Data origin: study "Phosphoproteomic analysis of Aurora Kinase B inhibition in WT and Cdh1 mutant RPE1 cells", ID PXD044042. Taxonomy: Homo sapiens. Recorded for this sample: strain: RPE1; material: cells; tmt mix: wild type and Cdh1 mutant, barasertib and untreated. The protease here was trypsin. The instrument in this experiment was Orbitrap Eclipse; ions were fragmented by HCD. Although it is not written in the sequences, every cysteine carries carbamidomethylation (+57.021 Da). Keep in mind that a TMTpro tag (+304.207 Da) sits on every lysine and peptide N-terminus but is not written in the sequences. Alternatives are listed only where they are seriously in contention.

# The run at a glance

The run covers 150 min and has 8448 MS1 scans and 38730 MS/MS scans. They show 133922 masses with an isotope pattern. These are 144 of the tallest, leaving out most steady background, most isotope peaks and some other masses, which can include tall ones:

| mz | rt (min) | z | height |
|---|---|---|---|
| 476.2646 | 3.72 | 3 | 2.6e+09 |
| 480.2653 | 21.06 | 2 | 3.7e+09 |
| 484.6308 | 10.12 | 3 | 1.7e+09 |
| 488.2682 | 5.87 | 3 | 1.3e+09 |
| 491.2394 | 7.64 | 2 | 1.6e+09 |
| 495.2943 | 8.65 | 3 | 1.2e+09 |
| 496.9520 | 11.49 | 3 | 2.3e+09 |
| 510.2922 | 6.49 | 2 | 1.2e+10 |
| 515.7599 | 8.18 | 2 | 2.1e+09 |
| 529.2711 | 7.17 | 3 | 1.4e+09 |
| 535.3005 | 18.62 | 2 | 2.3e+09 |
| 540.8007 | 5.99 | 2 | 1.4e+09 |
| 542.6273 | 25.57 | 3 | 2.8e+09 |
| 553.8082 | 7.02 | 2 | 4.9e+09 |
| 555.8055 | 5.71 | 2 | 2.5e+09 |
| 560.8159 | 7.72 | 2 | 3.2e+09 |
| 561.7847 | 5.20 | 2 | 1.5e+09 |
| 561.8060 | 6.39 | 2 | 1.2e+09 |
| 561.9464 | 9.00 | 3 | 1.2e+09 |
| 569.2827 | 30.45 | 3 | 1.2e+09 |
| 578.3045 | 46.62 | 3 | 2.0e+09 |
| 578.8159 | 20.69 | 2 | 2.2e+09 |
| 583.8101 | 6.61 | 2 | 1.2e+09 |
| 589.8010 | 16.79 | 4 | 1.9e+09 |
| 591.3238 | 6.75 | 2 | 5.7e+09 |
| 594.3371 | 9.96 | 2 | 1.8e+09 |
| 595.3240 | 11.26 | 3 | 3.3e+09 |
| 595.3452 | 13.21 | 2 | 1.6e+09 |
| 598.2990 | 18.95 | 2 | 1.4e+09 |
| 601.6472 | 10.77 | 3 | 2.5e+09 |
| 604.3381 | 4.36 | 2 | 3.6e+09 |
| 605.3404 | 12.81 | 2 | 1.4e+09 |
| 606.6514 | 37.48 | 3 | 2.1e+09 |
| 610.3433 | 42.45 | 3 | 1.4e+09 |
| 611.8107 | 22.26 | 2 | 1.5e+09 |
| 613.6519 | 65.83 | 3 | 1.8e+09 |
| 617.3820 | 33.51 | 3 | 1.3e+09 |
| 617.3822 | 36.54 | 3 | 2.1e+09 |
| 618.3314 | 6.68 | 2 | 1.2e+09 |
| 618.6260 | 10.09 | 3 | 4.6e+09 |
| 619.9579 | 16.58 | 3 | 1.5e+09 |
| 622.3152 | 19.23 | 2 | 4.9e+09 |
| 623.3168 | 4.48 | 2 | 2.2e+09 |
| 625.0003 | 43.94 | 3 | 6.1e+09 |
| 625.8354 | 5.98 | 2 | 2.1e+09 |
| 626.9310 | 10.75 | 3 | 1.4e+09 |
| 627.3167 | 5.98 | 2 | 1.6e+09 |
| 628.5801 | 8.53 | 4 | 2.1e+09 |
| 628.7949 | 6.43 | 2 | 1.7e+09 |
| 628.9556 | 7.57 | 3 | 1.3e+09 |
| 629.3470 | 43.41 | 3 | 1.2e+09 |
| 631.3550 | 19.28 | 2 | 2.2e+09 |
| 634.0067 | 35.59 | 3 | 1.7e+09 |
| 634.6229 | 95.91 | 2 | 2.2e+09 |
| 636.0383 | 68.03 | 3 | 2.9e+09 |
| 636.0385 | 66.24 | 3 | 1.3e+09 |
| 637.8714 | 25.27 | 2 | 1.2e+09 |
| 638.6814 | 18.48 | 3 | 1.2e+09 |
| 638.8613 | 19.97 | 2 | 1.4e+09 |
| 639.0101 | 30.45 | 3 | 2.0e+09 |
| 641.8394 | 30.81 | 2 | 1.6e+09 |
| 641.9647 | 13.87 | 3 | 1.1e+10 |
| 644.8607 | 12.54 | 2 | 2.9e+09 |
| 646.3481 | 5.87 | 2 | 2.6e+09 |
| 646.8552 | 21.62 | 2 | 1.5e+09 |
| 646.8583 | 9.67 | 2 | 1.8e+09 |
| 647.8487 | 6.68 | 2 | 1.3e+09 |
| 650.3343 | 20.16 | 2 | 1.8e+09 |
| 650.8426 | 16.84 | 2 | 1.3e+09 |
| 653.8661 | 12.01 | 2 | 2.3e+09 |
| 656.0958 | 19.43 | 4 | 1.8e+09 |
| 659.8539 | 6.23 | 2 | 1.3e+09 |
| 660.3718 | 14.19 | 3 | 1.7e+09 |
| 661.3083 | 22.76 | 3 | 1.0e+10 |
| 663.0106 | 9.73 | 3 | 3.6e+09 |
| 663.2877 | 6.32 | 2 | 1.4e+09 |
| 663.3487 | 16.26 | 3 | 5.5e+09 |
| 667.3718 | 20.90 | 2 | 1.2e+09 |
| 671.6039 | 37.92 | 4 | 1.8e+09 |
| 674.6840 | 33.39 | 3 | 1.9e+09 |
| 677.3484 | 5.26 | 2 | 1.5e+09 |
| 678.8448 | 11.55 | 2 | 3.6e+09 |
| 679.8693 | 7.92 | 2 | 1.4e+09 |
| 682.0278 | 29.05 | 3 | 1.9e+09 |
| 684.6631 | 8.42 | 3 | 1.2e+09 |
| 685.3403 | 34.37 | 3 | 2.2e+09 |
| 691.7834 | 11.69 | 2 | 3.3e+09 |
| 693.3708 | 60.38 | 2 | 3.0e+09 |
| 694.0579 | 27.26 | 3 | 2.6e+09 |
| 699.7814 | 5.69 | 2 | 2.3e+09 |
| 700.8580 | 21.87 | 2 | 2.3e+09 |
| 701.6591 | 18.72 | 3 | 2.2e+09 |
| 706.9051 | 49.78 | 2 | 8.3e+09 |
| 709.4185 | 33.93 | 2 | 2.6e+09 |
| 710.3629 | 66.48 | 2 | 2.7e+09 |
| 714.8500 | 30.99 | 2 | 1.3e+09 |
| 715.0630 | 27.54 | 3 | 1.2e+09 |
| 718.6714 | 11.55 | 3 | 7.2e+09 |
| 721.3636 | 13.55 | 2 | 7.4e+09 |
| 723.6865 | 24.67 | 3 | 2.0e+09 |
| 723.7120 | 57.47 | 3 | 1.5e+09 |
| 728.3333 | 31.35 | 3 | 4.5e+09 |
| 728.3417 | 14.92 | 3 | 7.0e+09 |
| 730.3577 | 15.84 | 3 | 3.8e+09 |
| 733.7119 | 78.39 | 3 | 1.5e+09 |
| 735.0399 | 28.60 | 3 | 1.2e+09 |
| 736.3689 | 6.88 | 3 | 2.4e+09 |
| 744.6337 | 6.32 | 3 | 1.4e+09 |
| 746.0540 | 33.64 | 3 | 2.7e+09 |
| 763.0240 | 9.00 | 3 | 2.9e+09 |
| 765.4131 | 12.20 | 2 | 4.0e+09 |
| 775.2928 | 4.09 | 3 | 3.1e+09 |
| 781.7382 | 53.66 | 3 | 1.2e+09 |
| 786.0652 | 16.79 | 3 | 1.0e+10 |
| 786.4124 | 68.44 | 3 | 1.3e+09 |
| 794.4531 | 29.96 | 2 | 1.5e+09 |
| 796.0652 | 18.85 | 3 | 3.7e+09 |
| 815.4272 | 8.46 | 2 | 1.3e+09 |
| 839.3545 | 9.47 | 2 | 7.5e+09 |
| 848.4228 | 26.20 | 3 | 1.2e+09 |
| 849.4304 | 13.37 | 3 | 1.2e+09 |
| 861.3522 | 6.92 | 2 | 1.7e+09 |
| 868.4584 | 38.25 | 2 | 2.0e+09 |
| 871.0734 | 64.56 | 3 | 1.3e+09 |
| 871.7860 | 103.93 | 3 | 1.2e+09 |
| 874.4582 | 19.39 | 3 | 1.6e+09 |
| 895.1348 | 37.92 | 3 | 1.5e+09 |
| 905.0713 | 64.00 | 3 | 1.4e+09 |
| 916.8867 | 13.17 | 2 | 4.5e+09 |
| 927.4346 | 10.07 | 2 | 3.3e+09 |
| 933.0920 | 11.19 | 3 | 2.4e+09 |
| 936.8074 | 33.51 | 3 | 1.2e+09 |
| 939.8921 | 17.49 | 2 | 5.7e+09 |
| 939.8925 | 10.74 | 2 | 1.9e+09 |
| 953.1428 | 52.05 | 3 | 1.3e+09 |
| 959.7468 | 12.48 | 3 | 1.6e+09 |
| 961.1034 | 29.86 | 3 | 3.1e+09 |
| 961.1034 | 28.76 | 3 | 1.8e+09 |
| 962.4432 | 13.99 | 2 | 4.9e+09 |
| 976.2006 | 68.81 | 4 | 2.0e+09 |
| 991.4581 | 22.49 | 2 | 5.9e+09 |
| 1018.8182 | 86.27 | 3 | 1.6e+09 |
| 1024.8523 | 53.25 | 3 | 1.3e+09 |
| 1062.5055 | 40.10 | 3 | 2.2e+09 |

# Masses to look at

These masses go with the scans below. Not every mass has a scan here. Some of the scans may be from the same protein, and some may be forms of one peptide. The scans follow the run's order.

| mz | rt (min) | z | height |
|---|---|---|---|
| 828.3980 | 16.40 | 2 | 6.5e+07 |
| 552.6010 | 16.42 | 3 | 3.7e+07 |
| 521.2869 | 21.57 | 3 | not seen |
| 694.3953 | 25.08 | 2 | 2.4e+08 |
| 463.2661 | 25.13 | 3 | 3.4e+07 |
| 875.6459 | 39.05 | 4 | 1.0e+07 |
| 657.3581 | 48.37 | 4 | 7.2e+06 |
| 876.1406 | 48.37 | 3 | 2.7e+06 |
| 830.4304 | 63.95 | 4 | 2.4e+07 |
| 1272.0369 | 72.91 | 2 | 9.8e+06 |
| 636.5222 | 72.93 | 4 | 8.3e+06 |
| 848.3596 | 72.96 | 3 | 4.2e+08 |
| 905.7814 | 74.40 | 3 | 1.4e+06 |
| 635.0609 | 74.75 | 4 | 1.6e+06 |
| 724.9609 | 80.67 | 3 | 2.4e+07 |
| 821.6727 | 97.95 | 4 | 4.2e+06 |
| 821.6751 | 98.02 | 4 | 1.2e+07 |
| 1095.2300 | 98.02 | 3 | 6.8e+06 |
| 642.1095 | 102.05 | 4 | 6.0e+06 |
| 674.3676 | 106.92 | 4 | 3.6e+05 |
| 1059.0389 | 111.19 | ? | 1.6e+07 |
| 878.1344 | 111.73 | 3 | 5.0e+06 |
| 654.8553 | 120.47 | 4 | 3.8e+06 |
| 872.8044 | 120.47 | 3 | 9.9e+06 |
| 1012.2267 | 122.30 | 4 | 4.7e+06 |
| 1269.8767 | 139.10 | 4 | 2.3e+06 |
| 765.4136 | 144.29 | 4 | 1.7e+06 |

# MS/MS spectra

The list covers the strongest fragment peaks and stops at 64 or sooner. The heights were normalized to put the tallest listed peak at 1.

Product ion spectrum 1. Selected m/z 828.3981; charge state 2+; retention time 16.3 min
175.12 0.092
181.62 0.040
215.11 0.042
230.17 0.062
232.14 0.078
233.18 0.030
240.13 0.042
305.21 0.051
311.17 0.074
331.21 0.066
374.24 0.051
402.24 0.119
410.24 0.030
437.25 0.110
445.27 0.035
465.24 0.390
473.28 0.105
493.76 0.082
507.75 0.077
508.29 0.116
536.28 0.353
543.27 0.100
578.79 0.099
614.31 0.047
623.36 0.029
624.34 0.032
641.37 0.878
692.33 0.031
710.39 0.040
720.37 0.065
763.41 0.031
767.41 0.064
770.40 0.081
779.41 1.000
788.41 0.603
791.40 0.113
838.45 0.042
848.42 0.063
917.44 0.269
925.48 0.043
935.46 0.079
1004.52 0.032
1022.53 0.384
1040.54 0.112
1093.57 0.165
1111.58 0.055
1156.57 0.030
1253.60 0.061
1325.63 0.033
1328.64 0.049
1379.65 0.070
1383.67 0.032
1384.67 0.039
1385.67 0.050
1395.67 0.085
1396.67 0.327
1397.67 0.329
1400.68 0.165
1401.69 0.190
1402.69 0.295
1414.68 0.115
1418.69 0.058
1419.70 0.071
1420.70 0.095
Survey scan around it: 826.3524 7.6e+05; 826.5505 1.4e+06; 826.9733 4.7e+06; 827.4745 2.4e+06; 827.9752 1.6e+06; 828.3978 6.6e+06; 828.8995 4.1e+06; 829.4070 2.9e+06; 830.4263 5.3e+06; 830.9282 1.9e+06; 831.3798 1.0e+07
Fragment ions:
175.12  y1
232.14  y2
331.21  y3
402.24  y4
473.28  y5
641.37  y7
465.24  b1
536.28  b2
720.37  b4
791.40  b5
848.42  b6
215.11  y2-NH3
624.34  y7-NH3
710.39  y8-H3PO4
767.41  y9-H3PO4
838.45  y10-H3PO4
925.48  y11-H3PO4
1022.53  y12-H3PO4
1093.57  y13-H3PO4
917.44  b7-H3PO4
1156.57  b10-H3PO4
437.25  a1
508.29  a2
763.41  a5
779.41  prec-H3PO4²⁺
240.13  int. PAA
311.17  int. PAAA
410.24  int. PAAAV
305.21  cleaved tag
Call: CAPSAGS(+79.97)PAAAVGR
Confidence in the match: very high, 99%
Next best: none in contention
Protein: 7SK snRNA methylphosphate capping enzyme (MEPCE, Q7L2J0)

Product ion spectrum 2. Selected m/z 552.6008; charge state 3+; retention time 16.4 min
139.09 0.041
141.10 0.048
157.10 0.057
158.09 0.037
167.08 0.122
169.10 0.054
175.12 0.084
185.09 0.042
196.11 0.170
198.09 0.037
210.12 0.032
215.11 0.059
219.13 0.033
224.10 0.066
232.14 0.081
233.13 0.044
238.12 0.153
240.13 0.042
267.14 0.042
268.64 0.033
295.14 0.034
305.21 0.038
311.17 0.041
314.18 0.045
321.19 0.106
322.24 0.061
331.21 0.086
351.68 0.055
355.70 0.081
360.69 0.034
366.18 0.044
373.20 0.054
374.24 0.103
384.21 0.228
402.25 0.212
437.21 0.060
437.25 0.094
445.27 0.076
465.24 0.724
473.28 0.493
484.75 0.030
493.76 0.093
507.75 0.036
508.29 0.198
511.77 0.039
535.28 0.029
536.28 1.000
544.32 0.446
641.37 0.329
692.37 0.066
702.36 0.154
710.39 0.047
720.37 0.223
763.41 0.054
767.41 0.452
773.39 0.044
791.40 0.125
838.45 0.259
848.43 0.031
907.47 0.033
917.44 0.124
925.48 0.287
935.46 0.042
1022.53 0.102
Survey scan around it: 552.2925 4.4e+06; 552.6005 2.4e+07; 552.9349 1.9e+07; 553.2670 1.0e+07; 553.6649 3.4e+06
The same neutral mass as scan 1, in a different charge state and at about the same time. Recurring here: that scan's b5, b6, y1, y2, y3, y4, y5 and y7.
Fragment ions:
175.12  y1
232.14  y2
331.21  y3
402.25  y4
473.28  y5
544.32  y6
641.37  y7
321.19  y7²⁺
465.24  b1
536.28  b2
720.37  b4
791.40  b5
848.43  b6
158.09  y1-NH3
215.11  y2-NH3
314.18  y3-NH3
710.39  y8-H3PO4
355.70  y8-H3PO4²⁺
767.41  y9-H3PO4
384.21  y9-H3PO4²⁺
838.45  y10-H3PO4
925.48  y11-H3PO4
1022.53  y12-H3PO4
511.77  y12-H3PO4²⁺
702.36  b4-H2O
773.39  b5-H2O
917.44  b7-H3PO4
437.25  a1
508.29  a2
692.37  a4
763.41  a5
141.10  int. AP-CO
157.10  int. VG
167.08  int. PS-H2O
169.10  int. AP
185.09  int. PS
240.13  int. PAA
311.17  int. PAAA
305.21  cleaved tag
Call: CAPSAGS(+79.97)PAAAVGR
Confidence in the match: very high, 99%
Next best: none in contention
Protein: 7SK snRNA methylphosphate capping enzyme (MEPCE, Q7L2J0)

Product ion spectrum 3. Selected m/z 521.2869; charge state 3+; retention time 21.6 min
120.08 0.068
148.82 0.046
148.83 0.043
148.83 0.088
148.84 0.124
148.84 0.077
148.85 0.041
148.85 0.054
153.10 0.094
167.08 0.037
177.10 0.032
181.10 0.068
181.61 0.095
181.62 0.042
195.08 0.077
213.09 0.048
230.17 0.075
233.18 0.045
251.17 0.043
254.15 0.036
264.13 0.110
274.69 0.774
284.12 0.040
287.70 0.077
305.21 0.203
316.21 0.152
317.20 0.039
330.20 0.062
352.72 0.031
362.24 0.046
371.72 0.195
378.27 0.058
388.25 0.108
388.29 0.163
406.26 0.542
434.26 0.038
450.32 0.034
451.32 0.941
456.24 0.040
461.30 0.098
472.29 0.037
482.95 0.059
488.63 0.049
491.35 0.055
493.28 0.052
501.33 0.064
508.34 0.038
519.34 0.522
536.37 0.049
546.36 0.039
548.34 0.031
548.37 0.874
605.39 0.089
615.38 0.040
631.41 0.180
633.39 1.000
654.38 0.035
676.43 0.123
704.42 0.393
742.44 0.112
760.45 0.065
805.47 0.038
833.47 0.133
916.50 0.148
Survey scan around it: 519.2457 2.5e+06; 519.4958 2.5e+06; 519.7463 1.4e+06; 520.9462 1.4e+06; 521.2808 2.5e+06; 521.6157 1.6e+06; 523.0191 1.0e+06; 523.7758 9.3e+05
Fragment ions:
451.32  y1
548.37  y2
274.69  y2²⁺
406.26  b1
519.34  b2
633.39  b3
704.42  b4
833.47  b5
631.41  y3-H3PO4
316.21  y3-H3PO4²⁺
760.45  y4-H3PO4
501.33  b2-H2O
615.38  b3-H2O
916.50  b6-H3PO4
378.27  a1
491.35  a2
605.39  a3
676.43  a4
805.47  a5
488.63  prec-H3PO4³⁺
305.21  cleaved tag
Call: TLNAET(+79.97)PK
Confidence in the match: very high, 99%
Next best: none in contention
Protein: 7SK snRNA methylphosphate capping enzyme (MEPCE, Q7L2J0)

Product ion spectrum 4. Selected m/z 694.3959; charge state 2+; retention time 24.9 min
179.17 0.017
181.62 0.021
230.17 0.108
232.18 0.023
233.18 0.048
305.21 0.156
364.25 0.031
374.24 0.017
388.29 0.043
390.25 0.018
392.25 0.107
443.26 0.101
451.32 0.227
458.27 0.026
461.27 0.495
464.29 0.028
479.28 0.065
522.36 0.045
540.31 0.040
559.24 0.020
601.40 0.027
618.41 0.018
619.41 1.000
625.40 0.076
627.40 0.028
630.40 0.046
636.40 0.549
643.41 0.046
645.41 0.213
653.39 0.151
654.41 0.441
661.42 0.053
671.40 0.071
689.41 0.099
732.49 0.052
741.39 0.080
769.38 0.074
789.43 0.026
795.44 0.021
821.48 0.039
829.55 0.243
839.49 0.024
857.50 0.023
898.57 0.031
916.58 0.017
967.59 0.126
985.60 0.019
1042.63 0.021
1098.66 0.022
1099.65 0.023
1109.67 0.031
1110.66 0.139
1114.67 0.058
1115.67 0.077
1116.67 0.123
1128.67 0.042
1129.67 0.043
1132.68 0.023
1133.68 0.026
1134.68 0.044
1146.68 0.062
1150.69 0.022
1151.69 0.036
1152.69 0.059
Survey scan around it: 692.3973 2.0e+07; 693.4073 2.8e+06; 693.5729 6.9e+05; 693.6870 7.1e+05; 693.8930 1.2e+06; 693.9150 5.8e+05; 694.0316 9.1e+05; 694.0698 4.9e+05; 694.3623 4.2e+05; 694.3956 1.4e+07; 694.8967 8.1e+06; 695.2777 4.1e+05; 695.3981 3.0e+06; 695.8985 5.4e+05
Fragment ions:
451.32  y1
522.36  y2
619.41  y3
732.49  y4
829.55  y5
392.25  b1
559.24  b2
769.38  b4
601.40  y3-H2O
898.57  y6-H3PO4
461.27  b2-H3PO4
671.40  b4-H3PO4
839.49  b6-H3PO4
364.25  a1
741.39  a4
645.41  prec-H3PO4²⁺
305.21  cleaved tag
Call: SS(+79.97)PLPAK
Confidence in the match: high, 95%
Next best: none in contention
Protein: 7SK snRNA methylphosphate capping enzyme (MEPCE, Q7L2J0)

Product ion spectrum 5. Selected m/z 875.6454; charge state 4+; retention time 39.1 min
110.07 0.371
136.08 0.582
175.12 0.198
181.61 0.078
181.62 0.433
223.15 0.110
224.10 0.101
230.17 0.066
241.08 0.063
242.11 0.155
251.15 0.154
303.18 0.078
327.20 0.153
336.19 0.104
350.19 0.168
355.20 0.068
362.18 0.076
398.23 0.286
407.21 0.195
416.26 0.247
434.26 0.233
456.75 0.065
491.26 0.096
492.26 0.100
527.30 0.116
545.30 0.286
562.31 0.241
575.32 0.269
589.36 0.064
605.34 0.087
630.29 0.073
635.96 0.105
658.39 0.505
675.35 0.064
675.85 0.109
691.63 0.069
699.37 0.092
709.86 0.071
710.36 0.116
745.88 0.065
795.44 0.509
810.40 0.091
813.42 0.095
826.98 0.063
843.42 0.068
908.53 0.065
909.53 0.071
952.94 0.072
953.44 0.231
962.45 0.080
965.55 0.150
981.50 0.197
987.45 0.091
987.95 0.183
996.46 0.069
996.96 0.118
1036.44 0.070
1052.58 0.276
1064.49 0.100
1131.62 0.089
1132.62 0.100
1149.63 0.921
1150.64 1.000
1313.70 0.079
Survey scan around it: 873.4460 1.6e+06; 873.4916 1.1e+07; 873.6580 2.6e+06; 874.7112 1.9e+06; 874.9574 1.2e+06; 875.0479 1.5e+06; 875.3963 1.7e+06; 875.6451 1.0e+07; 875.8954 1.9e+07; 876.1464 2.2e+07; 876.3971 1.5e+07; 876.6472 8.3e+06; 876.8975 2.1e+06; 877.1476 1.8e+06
Fragment ions:
175.12  y1
303.18  y2
416.26  y3
545.30  y4
658.39  y5
795.44  y6
398.23  y6²⁺
908.53  y7
965.55  y8
1052.58  y9
1149.63  y10
575.32  y10²⁺
434.26  b1
562.31  b2
699.37  b3
350.19  b3²⁺
813.42  b4
407.21  b4²⁺
456.75  b5²⁺
527.30  y4-H2O
1131.62  y10-H2O
1132.62  y10-NH3
981.50  b6-H3PO4
491.26  b6-H3PO4²⁺
675.35  b9-H3PO4²⁺
223.15  int. IH-CO
224.10  int. PSG-H2O
242.11  int. PSG
251.15  int. IH
355.20  int. PSGI
492.26  int. PSGIH
605.34  int. PSGIHL
110.07  Imm-H
136.08  Imm-Y
909.53  y7 13C
1150.64  y10 13C
Call: EQHNVS(+79.97)PRDS(+79.97)AEGNDSYPSGIHLELQR
Confidence in the match: moderate, 65%
Next best: EQHNVS(+79.97)PRDSAEGNDS(+79.97)YPSGIHLELQR (very low, 25%); EQHNVS(+79.97)PRDSAEGNDSY(+79.97)PSGIHLELQR (very low, 10%)
Too few site-determining ions to place the modification firmly.
Protein: Sulfate transporter (SLC26A2, P50443)

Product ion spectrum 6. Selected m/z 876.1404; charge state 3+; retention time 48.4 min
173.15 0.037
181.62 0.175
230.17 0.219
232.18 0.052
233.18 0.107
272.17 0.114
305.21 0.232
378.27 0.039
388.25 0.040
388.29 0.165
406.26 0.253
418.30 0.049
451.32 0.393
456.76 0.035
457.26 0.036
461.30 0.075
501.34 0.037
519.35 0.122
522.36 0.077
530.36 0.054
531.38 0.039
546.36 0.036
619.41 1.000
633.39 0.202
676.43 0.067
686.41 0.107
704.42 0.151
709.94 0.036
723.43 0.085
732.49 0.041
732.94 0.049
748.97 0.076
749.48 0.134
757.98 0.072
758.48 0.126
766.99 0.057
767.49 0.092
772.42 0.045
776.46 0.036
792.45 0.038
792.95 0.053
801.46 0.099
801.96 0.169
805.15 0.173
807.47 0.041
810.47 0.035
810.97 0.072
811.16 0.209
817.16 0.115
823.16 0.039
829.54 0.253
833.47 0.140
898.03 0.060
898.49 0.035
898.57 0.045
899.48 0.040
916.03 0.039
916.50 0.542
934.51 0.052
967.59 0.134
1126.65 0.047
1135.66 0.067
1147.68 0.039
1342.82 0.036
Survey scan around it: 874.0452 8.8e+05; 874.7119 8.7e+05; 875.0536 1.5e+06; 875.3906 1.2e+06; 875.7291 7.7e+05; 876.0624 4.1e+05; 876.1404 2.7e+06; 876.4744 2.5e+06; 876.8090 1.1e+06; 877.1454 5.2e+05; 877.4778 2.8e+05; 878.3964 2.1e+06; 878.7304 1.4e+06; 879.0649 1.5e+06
Relative to scan 3, the neutral mass is about 1064.56 Da heavier. Recurring here: scan 3's b1, b2, b3, b4, b5 and y1.
Fragment ions:
451.32  y1
522.36  y2
619.41  y3
732.49  y4
829.54  y5
406.26  b1
519.35  b2
633.39  b3
704.42  b4
833.47  b5
772.42  b8²⁺
898.57  y6-H3PO4
757.98  y9-H3PO4²⁺
501.34  b2-H2O
686.41  b4-H2O
916.50  b6-H3PO4
723.43  b8-H3PO4²⁺
378.27  a1
676.43  a4
530.36  int. PK
305.21  cleaved tag
758.48  y9-H3PO4²⁺ 13C
Call: TLNAET(+79.97)PKSS(+79.97)PLPAK
Confidence in the match: high, 95%
Next best: none in contention
Protein: 7SK snRNA methylphosphate capping enzyme (MEPCE, Q7L2J0)

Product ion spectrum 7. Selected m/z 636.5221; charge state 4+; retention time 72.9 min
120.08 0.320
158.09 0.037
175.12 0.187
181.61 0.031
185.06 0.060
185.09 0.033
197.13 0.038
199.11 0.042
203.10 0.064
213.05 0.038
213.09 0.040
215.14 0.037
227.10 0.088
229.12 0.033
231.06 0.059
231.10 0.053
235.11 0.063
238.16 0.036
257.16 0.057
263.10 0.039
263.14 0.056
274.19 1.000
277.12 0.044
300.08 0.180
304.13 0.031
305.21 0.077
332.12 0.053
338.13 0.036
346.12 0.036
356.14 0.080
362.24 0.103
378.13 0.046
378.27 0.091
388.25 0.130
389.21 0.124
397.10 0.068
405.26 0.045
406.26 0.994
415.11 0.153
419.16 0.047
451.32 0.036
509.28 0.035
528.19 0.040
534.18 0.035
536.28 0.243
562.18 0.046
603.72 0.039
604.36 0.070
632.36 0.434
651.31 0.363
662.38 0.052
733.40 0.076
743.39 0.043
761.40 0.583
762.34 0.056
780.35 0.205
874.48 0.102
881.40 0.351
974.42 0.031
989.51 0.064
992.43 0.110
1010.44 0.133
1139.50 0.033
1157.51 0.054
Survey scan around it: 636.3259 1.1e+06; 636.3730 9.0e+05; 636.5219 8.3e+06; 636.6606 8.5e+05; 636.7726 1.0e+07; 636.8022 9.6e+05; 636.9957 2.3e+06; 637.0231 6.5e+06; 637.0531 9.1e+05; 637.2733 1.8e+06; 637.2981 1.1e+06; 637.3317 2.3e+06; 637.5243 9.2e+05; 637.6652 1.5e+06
Fragment ions:
175.12  y1
274.19  y2
389.21  y3
536.28  y4
651.31  y5
780.35  y6
881.40  y7
1010.44  y8
1157.51  y9
406.26  b1
632.36  b3
761.40  b4
874.48  b5
989.51  b6
158.09  y1-NH3
257.16  y2-NH3
762.34  y6-H2O
992.43  y8-H2O
1139.50  y9-H2O
743.39  b4-H2O
378.27  a1
604.36  a3
733.40  a4
199.11  int. PE-CO
203.10  int. ET-CO
213.09  int. ET-H2O
227.10  int. PE
229.12  int. LD
231.06  int. DD
231.10  int. ET
235.11  int. DF-CO
263.10  int. DF
277.12  int. FE
338.13  int. PEE-H2O
346.12  int. TED
356.14  int. PEE
378.13  int. DFD
120.08  Imm-F
305.21  cleaved tag
Call: TPEELDDS(+79.97)DFETEDFDVR
Confidence in the match: very high, 99%
Next best: none in contention
Protein: Catenin alpha-1 (CTNNA1, P35221)

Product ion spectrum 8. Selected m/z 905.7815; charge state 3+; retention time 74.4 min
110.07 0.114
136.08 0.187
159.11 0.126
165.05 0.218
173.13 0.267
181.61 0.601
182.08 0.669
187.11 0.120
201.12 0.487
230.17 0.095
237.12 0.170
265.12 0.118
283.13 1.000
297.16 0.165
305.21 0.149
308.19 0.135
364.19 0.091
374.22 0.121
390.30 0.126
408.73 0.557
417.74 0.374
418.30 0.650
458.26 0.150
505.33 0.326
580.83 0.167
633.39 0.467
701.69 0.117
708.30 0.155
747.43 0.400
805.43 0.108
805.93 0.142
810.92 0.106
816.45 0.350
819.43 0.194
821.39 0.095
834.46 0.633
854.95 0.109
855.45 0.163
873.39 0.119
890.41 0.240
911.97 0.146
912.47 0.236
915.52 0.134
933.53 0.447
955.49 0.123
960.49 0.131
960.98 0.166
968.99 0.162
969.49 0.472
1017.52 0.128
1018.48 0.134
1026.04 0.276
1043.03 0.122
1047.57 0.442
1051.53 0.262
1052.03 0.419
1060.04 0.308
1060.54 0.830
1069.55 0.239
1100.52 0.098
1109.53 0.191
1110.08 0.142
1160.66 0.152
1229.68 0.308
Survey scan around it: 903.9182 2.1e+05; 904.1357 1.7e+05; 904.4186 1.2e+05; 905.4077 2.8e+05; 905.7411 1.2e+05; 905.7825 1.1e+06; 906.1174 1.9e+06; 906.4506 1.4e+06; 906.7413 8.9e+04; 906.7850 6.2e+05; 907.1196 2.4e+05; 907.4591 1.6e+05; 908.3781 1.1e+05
Fragment ions:
182.08  y1
283.13  y2
418.30  b1
505.33  b2
633.39  b3
747.43  b4
834.46  b5
933.53  b6
1047.57  b7
1160.66  b8
265.12  y2-H2O
364.19  y3-H2O
816.45  b5-H2O
915.52  b6-H2O
1229.68  b9-H3PO4
819.43  b13-H3PO4²⁺
854.95  b14-H3PO4²⁺
911.97  b15-H3PO4²⁺
968.99  b16-H3PO4²⁺
1109.53  b18-NH3²⁺
390.30  a1
159.11  int. SV-CO
173.13  int. LS-CO
187.11  int. SV
201.12  int. LS
110.07  Imm-H
136.08  Imm-Y
305.21  cleaved tag
855.45  b14-H3PO4²⁺ 13C
912.47  b15-H3PO4²⁺ 13C
Call: LSQNSVNLS(+79.97)PSSHANNLSVVTY
Confidence in the match: moderate, 70%
Next best: LSQNSVNLSPSS(+79.97)HANNLSVVTY (very low, 15%); LSQNSVNLSPS(+79.97)SHANNLSVVTY (very low, 10%)
Too few site-determining ions to place the modification firmly.
Protein: Protein ILRUN (ILRUN, Q9H6K1)

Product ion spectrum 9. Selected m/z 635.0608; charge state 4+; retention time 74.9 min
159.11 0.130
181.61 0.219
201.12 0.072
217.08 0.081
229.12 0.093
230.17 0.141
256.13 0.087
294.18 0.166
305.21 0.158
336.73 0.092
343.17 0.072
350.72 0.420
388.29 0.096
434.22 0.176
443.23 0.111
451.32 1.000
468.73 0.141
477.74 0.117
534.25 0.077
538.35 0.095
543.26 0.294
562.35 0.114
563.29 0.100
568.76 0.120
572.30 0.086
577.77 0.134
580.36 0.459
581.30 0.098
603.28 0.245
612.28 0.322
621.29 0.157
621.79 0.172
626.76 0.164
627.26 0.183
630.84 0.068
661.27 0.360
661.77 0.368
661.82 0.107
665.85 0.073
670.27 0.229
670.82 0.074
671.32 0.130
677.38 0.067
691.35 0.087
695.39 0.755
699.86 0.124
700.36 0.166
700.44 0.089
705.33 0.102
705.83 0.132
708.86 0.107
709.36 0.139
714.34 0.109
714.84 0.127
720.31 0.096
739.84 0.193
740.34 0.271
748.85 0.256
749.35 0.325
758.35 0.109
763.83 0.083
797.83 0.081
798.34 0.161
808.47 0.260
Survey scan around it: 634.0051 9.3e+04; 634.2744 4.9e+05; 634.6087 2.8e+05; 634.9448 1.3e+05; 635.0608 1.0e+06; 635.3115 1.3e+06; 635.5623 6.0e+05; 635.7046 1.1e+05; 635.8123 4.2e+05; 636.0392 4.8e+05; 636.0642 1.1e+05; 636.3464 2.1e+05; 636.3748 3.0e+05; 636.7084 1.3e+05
Fragment ions:
451.32  y1
580.36  y2
695.39  y3
808.47  y4
343.17  b3²⁺
562.35  y2-H2O
677.38  y3-H2O
294.18  b3-H3PO4²⁺
700.44  b4-H3PO4
350.72  b4-H3PO4²⁺
434.22  b5-H3PO4²⁺
477.74  b6-H3PO4²⁺
543.26  b7-H3PO4²⁺
626.76  b8-H2O²⁺
670.27  b9-H2O²⁺
201.12  int. LD-CO
229.12  int. LD
305.21  cleaved tag
627.26  b8-H2O²⁺ 13C
Call: RGS(+79.97)IS(+79.97)SMSSVSSVLDEK
Confidence in the match: low, 60%
Next best: RGS(+79.97)ISS(+79.97)MSSVSSVLDEK (low, 40%)
Too few site-determining ions to place the modification firmly.
Protein: Rabenosyn-5 (RBSN, Q9H1K0)

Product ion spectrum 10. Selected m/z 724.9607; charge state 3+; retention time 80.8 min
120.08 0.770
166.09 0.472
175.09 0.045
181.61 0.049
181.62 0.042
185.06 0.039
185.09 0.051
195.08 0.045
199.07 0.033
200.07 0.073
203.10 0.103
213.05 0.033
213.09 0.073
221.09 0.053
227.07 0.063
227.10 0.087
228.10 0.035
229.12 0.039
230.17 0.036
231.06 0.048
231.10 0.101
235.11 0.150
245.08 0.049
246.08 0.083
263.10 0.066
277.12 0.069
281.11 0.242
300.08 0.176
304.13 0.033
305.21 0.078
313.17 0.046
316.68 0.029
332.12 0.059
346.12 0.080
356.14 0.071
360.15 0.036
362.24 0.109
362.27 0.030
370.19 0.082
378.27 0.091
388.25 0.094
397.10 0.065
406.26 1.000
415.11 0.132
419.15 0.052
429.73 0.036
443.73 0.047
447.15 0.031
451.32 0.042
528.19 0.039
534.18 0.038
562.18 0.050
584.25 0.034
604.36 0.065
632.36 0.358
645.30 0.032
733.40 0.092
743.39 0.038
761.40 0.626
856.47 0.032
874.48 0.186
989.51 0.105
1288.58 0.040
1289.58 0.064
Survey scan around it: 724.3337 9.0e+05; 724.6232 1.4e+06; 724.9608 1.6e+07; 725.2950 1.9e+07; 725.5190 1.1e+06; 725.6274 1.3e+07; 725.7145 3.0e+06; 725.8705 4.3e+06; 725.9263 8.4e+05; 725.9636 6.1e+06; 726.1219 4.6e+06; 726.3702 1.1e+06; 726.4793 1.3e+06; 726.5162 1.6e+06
Compared with scan 7, the neutral mass is about 370.20 Da lighter. Shared peaks include scan 7's b1, b3, b4, b5 and b6. Moved by the same mass: scan 7's y4 to 166.09 (y1 here), y5 to 281.11 (y2 here).
Fragment ions:
166.09  y1
281.11  y2
406.26  b1
632.36  b3
761.40  b4
874.48  b5
989.51  b6
263.10  y2-H2O
743.39  b4-H2O
856.47  b5-H2O
1288.58  b9-H3PO4
378.27  a1
604.36  a3
733.40  a4
203.10  int. ET-CO
213.09  int. ET-H2O
227.07  int. ED-H2O
227.10  int. PE
229.12  int. LD
231.06  int. DD
231.10  int. ET
245.08  int. ED
277.12  int. FE
346.12  int. TED
356.14  int. PEE
584.25  int. PEELD
120.08  Imm-F
305.21  cleaved tag
Call: TPEELDDS(+79.97)DFETEDF
Confidence in the match: moderate, 70%
Next best: TPEELDDSDFET(+79.97)EDF (very low, 30%)
Too few site-determining ions to place the modification firmly.
Protein: Catenin alpha-1 (CTNNA1, P35221)

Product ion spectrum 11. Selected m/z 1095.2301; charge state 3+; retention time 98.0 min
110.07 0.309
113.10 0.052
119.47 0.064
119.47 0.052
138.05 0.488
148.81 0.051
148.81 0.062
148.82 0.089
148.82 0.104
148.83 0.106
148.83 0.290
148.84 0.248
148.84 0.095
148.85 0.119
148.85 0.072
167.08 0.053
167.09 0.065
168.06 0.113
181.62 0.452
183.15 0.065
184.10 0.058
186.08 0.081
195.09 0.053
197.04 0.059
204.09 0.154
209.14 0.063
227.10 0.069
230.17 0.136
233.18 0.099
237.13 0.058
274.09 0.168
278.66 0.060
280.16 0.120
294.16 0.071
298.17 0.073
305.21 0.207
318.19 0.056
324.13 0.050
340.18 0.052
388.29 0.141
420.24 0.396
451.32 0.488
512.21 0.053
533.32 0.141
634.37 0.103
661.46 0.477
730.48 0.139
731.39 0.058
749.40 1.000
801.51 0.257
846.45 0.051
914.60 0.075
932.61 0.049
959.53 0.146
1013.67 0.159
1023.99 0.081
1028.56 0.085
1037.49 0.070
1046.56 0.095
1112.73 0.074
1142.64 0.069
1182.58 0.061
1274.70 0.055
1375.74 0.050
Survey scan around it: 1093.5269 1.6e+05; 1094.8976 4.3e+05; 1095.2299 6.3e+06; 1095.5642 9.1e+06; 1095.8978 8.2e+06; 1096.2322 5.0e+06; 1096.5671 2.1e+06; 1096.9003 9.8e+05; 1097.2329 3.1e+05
Fragment ions:
451.32  y1
661.46  y3
420.24  b1
533.32  b2
634.37  b3
749.40  b4
846.45  b5
959.53  b6
1046.56  b7
1037.49  b16²⁺
730.48  y4-H3PO4
801.51  y5-H3PO4
914.60  y6-H3PO4
1013.67  y7-H3PO4
1112.73  y8-H3PO4
731.39  b4-H2O
1028.56  b7-H2O
167.09  int. GH-CO
195.09  int. GH
209.14  int. HV-CO
237.13  int. HV
280.16  int. PLS-H2O
294.16  int. GHV
298.17  int. PLS
324.13  int. EGH
110.07  Imm-H
305.21  cleaved tag
Call: DITDPLSLNTCTDEGHVVLAS(+79.97)PLK
Confidence in the match: very high, 99%
Next best: none in contention
Protein: 7SK snRNA methylphosphate capping enzyme (MEPCE, Q7L2J0)

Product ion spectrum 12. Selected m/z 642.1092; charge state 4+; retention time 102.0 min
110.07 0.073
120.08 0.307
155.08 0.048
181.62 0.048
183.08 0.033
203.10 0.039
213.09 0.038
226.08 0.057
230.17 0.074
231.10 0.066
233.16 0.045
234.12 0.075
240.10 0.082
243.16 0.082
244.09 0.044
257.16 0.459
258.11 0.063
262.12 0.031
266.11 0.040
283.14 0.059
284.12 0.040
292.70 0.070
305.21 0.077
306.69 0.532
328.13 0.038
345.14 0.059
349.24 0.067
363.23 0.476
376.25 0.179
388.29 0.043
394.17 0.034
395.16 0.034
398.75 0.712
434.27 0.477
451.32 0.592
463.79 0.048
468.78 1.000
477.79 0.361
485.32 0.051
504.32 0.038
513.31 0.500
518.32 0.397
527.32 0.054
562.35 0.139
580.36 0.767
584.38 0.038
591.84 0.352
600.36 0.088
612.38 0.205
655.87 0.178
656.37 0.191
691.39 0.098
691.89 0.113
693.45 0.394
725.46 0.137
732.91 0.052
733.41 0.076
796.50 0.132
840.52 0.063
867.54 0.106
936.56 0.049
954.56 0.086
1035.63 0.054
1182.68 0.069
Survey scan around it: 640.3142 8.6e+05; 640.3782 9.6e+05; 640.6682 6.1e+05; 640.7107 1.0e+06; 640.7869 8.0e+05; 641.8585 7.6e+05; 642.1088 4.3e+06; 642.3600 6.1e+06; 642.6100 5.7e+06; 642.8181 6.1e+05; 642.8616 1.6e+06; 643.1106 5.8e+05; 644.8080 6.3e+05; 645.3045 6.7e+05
Fragment ions:
451.32  y1
580.36  y2
693.45  y3
840.52  y4
376.25  b1
513.31  b2
257.16  b2²⁺
612.38  b3
306.69  b3²⁺
725.46  b4
363.23  b4²⁺
796.50  b5
398.75  b5²⁺
867.54  b6
434.27  b6²⁺
954.56  b7
477.79  b7²⁺
527.32  b8²⁺
1182.68  b9
591.84  b9²⁺
655.87  b10²⁺
691.39  b11²⁺
562.35  y2-H2O
936.56  b7-H2O
468.78  b7-H2O²⁺
1035.63  b8-H2O
518.32  b8-H2O²⁺
732.91  b12-H2O²⁺
485.32  a2
584.38  a3
203.10  int. TE-CO
213.09  int. TE-H2O
226.08  int. EN-H2O
231.10  int. TE
234.12  int. NF-CO
240.10  int. EQ-H2O
244.09  int. EN
258.11  int. EQ
262.12  int. NF
345.14  int. TEN
110.07  Imm-H
120.08  Imm-F
305.21  cleaved tag
656.37  b10²⁺ 13C
691.89  b11²⁺ 13C
733.41  b12-H2O²⁺ 13C
Call: AHVLAASVEQATENFLEK
Confidence in the match: high, 95%
Next best: none in contention
Protein: Catenin alpha-1 (CTNNA1, P35221)

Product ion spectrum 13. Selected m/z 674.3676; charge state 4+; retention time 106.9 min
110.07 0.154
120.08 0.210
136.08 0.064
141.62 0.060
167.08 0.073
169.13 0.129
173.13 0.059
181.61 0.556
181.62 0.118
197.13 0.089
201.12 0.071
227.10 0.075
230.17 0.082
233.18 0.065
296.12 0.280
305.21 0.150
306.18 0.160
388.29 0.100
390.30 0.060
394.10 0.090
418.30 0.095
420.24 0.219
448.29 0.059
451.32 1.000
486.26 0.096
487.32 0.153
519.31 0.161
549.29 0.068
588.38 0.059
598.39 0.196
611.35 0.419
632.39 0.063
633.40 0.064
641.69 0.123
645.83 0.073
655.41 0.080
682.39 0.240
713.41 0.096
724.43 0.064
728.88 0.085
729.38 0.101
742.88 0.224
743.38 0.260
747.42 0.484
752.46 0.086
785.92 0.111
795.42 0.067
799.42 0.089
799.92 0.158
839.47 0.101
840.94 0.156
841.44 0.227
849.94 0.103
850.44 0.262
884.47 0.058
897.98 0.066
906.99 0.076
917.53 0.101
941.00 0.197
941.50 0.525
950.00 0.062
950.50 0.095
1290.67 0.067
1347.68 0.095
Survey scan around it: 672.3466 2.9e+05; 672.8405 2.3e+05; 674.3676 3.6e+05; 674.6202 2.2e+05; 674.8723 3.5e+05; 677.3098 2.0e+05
Fragment ions:
451.32  y1
611.35  y2
306.18  y2²⁺
682.39  y3
420.24  b1
519.31  b2
632.39  b3
747.42  b4
917.53  b6
1290.67  b9
1347.68  b10
742.88  b11²⁺
799.42  b12²⁺
849.94  b13²⁺
950.00  b15²⁺
840.94  b13-H2O²⁺
897.98  b14-NH3²⁺
941.00  b15-H2O²⁺
941.50  b15-NH3²⁺
173.13  int. LS-CO
201.12  int. LS
110.07  Imm-H
305.21  cleaved tag
633.40  b3 13C
743.38  b11²⁺ 13C
799.92  b12²⁺ 13C
841.44  b13-H2O²⁺ 13C
850.44  b13²⁺ 13C
950.50  b15²⁺ 13C
Call: DVLDLGCNVGHLTLSIACK with an M+1 precursor
Confidence in the match: high, 90%
Next best: none in contention
Protein: 7SK snRNA methylphosphate capping enzyme (MEPCE, Q7L2J0)

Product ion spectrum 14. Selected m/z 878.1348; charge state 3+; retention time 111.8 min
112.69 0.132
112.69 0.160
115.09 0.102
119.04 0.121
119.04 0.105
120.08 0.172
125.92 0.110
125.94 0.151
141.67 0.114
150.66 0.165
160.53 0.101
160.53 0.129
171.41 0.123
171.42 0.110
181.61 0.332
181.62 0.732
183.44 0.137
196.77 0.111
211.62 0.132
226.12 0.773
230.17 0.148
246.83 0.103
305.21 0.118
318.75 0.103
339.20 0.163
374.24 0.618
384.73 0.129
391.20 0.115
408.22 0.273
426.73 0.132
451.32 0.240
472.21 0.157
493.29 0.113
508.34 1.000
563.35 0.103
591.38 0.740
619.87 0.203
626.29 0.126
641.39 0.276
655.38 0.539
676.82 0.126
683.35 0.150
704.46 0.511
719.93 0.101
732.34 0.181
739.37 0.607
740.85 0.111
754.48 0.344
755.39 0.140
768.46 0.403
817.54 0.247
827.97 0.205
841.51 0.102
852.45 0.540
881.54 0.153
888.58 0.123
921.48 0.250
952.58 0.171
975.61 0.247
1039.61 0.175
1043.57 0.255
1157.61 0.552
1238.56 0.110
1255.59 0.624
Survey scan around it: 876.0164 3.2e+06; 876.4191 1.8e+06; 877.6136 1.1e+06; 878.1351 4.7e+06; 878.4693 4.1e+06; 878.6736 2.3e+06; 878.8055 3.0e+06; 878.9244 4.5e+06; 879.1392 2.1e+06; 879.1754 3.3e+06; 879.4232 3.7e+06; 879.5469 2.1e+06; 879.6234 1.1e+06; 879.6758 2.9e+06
Fragment ions:
451.32  y1
508.34  y2
655.38  y3
768.46  y4
384.73  y4²⁺
881.54  y5
952.58  y6
1039.61  y7
472.21  b1
626.29  b3
739.37  b4
852.45  b5
1255.59  b9
591.38  y3-CH4SO
704.46  y4-CH4SO
817.54  y5-CH4SO
888.58  y6-CH4SO
975.61  y7-CH4SO
641.39  b4-H3PO4
754.48  b5-H3PO4
841.51  b6-H3PO4
921.48  b6-H2O
1043.57  b8-H3PO4
1157.61  b9-H3PO4
1238.56  b9-NH3
226.12  int. PQ
339.20  int. PQL
305.21  cleaved tag
Call: S(+79.97)PGLLSSDNPQLSALLM(+15.99)GK
Confidence in the match: very high, 99%
Next best: none in contention
Protein: Lysine-specific demethylase 6A (KDM6A, O15550)

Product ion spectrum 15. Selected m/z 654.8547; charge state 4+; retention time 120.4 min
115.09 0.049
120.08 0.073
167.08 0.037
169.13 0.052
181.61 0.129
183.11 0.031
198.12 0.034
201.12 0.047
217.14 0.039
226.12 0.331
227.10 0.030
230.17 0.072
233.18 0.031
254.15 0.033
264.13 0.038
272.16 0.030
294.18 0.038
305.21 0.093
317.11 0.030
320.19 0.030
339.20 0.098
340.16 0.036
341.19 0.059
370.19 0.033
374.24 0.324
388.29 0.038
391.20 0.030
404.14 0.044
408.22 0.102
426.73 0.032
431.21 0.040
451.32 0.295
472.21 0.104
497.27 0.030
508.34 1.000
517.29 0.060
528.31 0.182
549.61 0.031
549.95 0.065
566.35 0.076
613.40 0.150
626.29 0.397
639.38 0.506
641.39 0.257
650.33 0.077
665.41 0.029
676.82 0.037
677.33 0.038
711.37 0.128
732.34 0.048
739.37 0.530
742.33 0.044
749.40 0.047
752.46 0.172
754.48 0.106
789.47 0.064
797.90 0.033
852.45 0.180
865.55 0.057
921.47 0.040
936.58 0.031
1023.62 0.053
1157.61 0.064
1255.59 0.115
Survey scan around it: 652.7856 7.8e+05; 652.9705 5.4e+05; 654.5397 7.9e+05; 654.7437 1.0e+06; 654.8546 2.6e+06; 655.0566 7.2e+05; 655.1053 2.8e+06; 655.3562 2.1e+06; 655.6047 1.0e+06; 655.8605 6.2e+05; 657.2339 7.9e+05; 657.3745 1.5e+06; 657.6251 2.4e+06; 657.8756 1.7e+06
Relative to scan 14, the neutral mass is about 15.99 Da lighter. The peaks in common include that scan's b1, b3, b4, b5, b9, y1 and y2. Moved by the same mass: scan 14's y3 to 639.38, y4 to 752.46, y5 to 865.55, y6 to 936.58, y7 to 1023.62.
Fragment ions:
451.32  y1
508.34  y2
639.38  y3
320.19  y3²⁺
752.46  y4
865.55  y5
936.58  y6
1023.62  y7
472.21  b1
626.29  b3
739.37  b4
852.45  b5
1255.59  b9
528.31  b3-H3PO4
641.39  b4-H3PO4
754.48  b5-H3PO4
921.47  b6-H2O
1157.61  b9-H3PO4
711.37  a4
183.11  int. LS-H2O
198.12  int. PQ-CO
201.12  int. LS
226.12  int. PQ
254.15  int. LSA-H2O
272.16  int. LSA
317.11  int. SDN
339.20  int. PQL
340.16  int. NPQ
404.14  int. SSDN
497.27  int. PQLSA
305.21  cleaved tag
Call: S(+79.97)PGLLSSDNPQLSALLMGK
Confidence in the match: very high, 99%
Next best: none in contention
Protein: Lysine-specific demethylase 6A (KDM6A, O15550)

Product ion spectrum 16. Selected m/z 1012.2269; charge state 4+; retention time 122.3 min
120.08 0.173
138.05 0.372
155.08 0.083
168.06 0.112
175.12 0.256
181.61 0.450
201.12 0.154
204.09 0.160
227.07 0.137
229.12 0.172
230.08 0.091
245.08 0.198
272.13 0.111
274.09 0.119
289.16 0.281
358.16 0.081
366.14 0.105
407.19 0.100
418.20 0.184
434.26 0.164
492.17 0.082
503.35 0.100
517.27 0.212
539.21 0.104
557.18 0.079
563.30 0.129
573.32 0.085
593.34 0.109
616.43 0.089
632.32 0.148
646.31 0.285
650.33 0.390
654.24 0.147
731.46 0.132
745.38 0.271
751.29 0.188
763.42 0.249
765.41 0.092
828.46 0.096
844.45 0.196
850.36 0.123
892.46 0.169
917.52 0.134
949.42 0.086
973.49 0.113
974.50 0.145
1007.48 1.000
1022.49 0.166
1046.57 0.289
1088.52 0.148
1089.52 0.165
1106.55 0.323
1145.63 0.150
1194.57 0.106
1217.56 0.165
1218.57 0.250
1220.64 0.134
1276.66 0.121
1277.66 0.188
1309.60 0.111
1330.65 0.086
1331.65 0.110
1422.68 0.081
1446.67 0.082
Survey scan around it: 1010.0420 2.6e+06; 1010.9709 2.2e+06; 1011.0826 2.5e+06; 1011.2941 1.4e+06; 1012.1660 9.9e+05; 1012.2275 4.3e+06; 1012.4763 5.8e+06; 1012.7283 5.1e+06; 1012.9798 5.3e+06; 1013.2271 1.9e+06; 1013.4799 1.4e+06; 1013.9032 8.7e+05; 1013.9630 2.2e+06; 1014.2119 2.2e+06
Fragment ions:
175.12  y1
289.16  y2
418.20  y3
517.27  y4
646.31  y5
745.38  y6
844.45  y7
973.49  y8
1088.52  y9
1217.56  y10
1330.65  y11
434.26  b1
563.30  b2
650.33  b3
763.42  b4
892.46  b5
1007.48  b6
1106.55  b7
1276.66  b9
272.13  y2-NH3
632.32  b3-H2O
155.08  int. GP
201.12  int. SL
227.07  int. ED-H2O
229.12  int. DI
230.08  int. DN
245.08  int. ED
358.16  int. LED
407.19  int. PPPD
492.17  int. NDFD
539.21  int. PPDND
557.18  int. PDNDD
654.24  int. PPDNDD
120.08  Imm-F
1089.52  y9 13C
1277.66  b9 13C
1331.65  y11 13C
Call: EESLEDVLGPPPDNDDVVNDFDIEDEVVEVENR
Confidence in the match: very high, 99%
Next best: none in contention
Protein: Ubiquitin-like domain-containing CTD phosphatase 1 (UBLCP1, Q8WVY7)

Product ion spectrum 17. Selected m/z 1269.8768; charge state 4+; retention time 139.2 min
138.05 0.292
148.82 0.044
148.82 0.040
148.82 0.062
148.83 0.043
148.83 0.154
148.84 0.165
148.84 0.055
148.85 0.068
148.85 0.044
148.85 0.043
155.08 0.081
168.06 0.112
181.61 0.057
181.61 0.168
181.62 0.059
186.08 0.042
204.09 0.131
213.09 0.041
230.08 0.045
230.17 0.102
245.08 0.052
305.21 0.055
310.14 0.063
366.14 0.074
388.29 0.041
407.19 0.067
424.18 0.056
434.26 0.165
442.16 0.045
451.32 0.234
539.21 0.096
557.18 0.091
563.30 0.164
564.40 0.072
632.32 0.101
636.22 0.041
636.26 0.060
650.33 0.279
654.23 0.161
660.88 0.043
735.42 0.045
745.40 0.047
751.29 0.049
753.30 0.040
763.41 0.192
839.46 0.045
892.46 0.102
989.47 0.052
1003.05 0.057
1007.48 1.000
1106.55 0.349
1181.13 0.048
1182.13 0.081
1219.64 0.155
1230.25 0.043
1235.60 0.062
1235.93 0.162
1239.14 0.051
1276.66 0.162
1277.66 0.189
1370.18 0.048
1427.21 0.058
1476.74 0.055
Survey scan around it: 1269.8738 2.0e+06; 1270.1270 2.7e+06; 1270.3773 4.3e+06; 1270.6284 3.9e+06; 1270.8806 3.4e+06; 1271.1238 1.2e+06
Relative to scan 16, this peptide measures about 1030.60 Da heavier. Shared peaks include that scan's b1, b2, b3, b4, b5, b6, b7 and b9.
Fragment ions:
451.32  y1
564.40  y2
1181.13  y17²⁺
434.26  b1
563.30  b2
650.33  b3
763.41  b4
892.46  b5
1007.48  b6
1106.55  b7
1219.64  b8
1276.66  b9
632.32  b3-H2O
745.40  b4-H2O
989.47  b6-H2O
735.42  a4
155.08  int. GP
213.09  int. PD
230.08  int. DN
245.08  int. ED
310.14  int. PPD
407.19  int. PPPD
424.18  int. PPDN
442.16  int. PDND
539.21  int. PPDND
557.18  int. PDNDD
636.26  int. PPPDND
654.23  int. PPDNDD
305.21  cleaved tag
1277.66  b9 13C
Call: EESLEDVLGPPPDNDDVVNDFDIEDEVVEVENREENLLK
Confidence in the match: high, 90%
Next best: none in contention
Protein: Ubiquitin-like domain-containing CTD phosphatase 1 (UBLCP1, Q8WVY7)

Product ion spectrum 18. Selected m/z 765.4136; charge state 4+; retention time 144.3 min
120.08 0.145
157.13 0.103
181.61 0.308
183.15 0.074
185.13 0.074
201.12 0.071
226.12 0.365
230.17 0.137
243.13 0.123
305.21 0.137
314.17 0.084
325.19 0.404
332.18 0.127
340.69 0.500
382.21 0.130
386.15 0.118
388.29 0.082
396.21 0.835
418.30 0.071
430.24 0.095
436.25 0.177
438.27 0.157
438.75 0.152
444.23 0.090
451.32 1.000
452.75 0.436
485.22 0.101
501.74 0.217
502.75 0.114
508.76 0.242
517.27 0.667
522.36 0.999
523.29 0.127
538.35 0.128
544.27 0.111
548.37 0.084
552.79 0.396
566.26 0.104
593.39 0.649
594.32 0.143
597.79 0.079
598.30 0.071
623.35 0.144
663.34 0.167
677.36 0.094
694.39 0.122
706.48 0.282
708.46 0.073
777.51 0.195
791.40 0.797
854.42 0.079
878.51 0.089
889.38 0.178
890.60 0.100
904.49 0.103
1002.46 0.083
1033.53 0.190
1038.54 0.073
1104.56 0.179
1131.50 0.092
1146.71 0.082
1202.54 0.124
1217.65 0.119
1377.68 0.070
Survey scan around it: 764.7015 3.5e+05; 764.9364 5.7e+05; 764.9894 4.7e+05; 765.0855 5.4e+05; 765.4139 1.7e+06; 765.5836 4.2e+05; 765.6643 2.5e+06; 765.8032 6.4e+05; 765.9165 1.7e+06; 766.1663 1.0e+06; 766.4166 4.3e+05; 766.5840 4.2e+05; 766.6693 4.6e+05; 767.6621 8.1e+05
Fragment ions:
451.32  y1
522.36  y2
593.39  y3
706.48  y4
777.51  y5
890.60  y6
1146.71  y9
436.25  b1
523.29  b2
594.32  b3
889.38  b5
1002.46  b6
1131.50  b7
1202.54  b8
663.34  b4-H3PO4
791.40  b5-H3PO4
904.49  b6-H3PO4
1033.53  b7-H3PO4
1104.56  b8-H3PO4
1217.65  b9-H3PO4
1377.68  b10-H3PO4
157.13  int. AL-CO
185.13  int. AL
226.12  int. PQ
243.13  int. LE
314.17  int. LEA
325.19  int. PQV
386.15  int. CPQ
438.27  int. PQVI
485.22  int. CPQV
623.35  int. PQVINA
305.21  cleaved tag
Call: MSAS(+79.97)QLEALCPQVINAALALAAK
Confidence in the match: very high, 99%
Next best: none in contention
Protein: Catenin alpha-1 (CTNNA1, P35221)

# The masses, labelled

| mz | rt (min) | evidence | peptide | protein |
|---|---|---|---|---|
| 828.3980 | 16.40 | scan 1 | CAPSAGS(+79.97)PAAAVGR | MEPCE |
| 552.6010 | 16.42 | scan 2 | CAPSAGS(+79.97)PAAAVGR | MEPCE |
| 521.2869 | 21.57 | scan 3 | TLNAET(+79.97)PK | MEPCE |
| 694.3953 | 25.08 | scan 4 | SS(+79.97)PLPAK | MEPCE |
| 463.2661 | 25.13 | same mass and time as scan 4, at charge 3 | SS(+79.97)PLPAK | MEPCE |
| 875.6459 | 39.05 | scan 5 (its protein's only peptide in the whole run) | EQHNVS(+79.97)PRDS(+79.97)AEGNDSYPSGIHLELQR (site uncertain) | SLC26A2 (rests on one peptide) |
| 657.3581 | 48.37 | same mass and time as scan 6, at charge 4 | TLNAET(+79.97)PKSS(+79.97)PLPAK | MEPCE |
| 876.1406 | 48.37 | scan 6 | TLNAET(+79.97)PKSS(+79.97)PLPAK | MEPCE |
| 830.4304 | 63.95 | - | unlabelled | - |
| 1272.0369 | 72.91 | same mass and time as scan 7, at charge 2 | TPEELDDS(+79.97)DFETEDFDVR | CTNNA1 |
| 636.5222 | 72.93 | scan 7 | TPEELDDS(+79.97)DFETEDFDVR | CTNNA1 |
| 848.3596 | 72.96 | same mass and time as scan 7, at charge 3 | TPEELDDS(+79.97)DFETEDFDVR | CTNNA1 |
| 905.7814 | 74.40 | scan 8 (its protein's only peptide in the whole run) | LSQNSVNLS(+79.97)PSSHANNLSVVTY (site uncertain) | ILRUN (rests on one peptide) |
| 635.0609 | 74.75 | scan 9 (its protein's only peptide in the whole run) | RGS(+79.97)IS(+79.97)SMSSVSSVLDEK (site uncertain) | RBSN (rests on one peptide) |
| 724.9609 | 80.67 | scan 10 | TPEELDDS(+79.97)DFETEDF (site uncertain) | CTNNA1 |
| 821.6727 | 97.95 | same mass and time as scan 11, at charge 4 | DITDPLSLNTCTDEGHVVLAS(+79.97)PLK | MEPCE |
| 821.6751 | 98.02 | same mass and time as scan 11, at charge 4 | DITDPLSLNTCTDEGHVVLAS(+79.97)PLK | MEPCE |
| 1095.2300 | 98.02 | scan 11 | DITDPLSLNTCTDEGHVVLAS(+79.97)PLK | MEPCE |
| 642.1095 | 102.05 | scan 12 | AHVLAASVEQATENFLEK | CTNNA1 |
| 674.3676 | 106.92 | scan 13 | DVLDLGCNVGHLTLSIACK with an M+1 precursor | MEPCE |
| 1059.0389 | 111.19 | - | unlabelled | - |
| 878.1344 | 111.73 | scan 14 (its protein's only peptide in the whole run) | S(+79.97)PGLLSSDNPQLSALLM(+15.99)GK | KDM6A (rests on one peptide) |
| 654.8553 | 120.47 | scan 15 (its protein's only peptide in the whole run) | S(+79.97)PGLLSSDNPQLSALLMGK | KDM6A (rests on one peptide) |
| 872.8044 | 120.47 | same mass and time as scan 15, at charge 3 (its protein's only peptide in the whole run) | S(+79.97)PGLLSSDNPQLSALLMGK | KDM6A (rests on one peptide) |
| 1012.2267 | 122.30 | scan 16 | EESLEDVLGPPPDNDDVVNDFDIEDEVVEVENR | UBLCP1 |
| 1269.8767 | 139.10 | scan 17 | EESLEDVLGPPPDNDDVVNDFDIEDEVVEVENREENLLK | UBLCP1 |
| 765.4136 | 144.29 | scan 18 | MSAS(+79.97)QLEALCPQVINAALALAAK | CTNNA1 |

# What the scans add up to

- Scans 1, 2, 3, 4, 6, 11 and 13: 6 peptides of 7SK snRNA methylphosphate capping enzyme (MEPCE, Q7L2J0). These scans cover residues 54-67, 208-222, 234-257 and 446-464 of its 689 residues.
- Scans 7, 10, 12 and 18: 4 peptides of Catenin alpha-1 (CTNNA1, P35221). These scans cover residues 58-75, 452-474 and 634-651 of its 906 residues.
- Scans 16 and 17: 2 peptides of Ubiquitin-like domain-containing CTD phosphatase 1 (UBLCP1, Q8WVY7). These scans cover residues 79-117 of its 318 residues.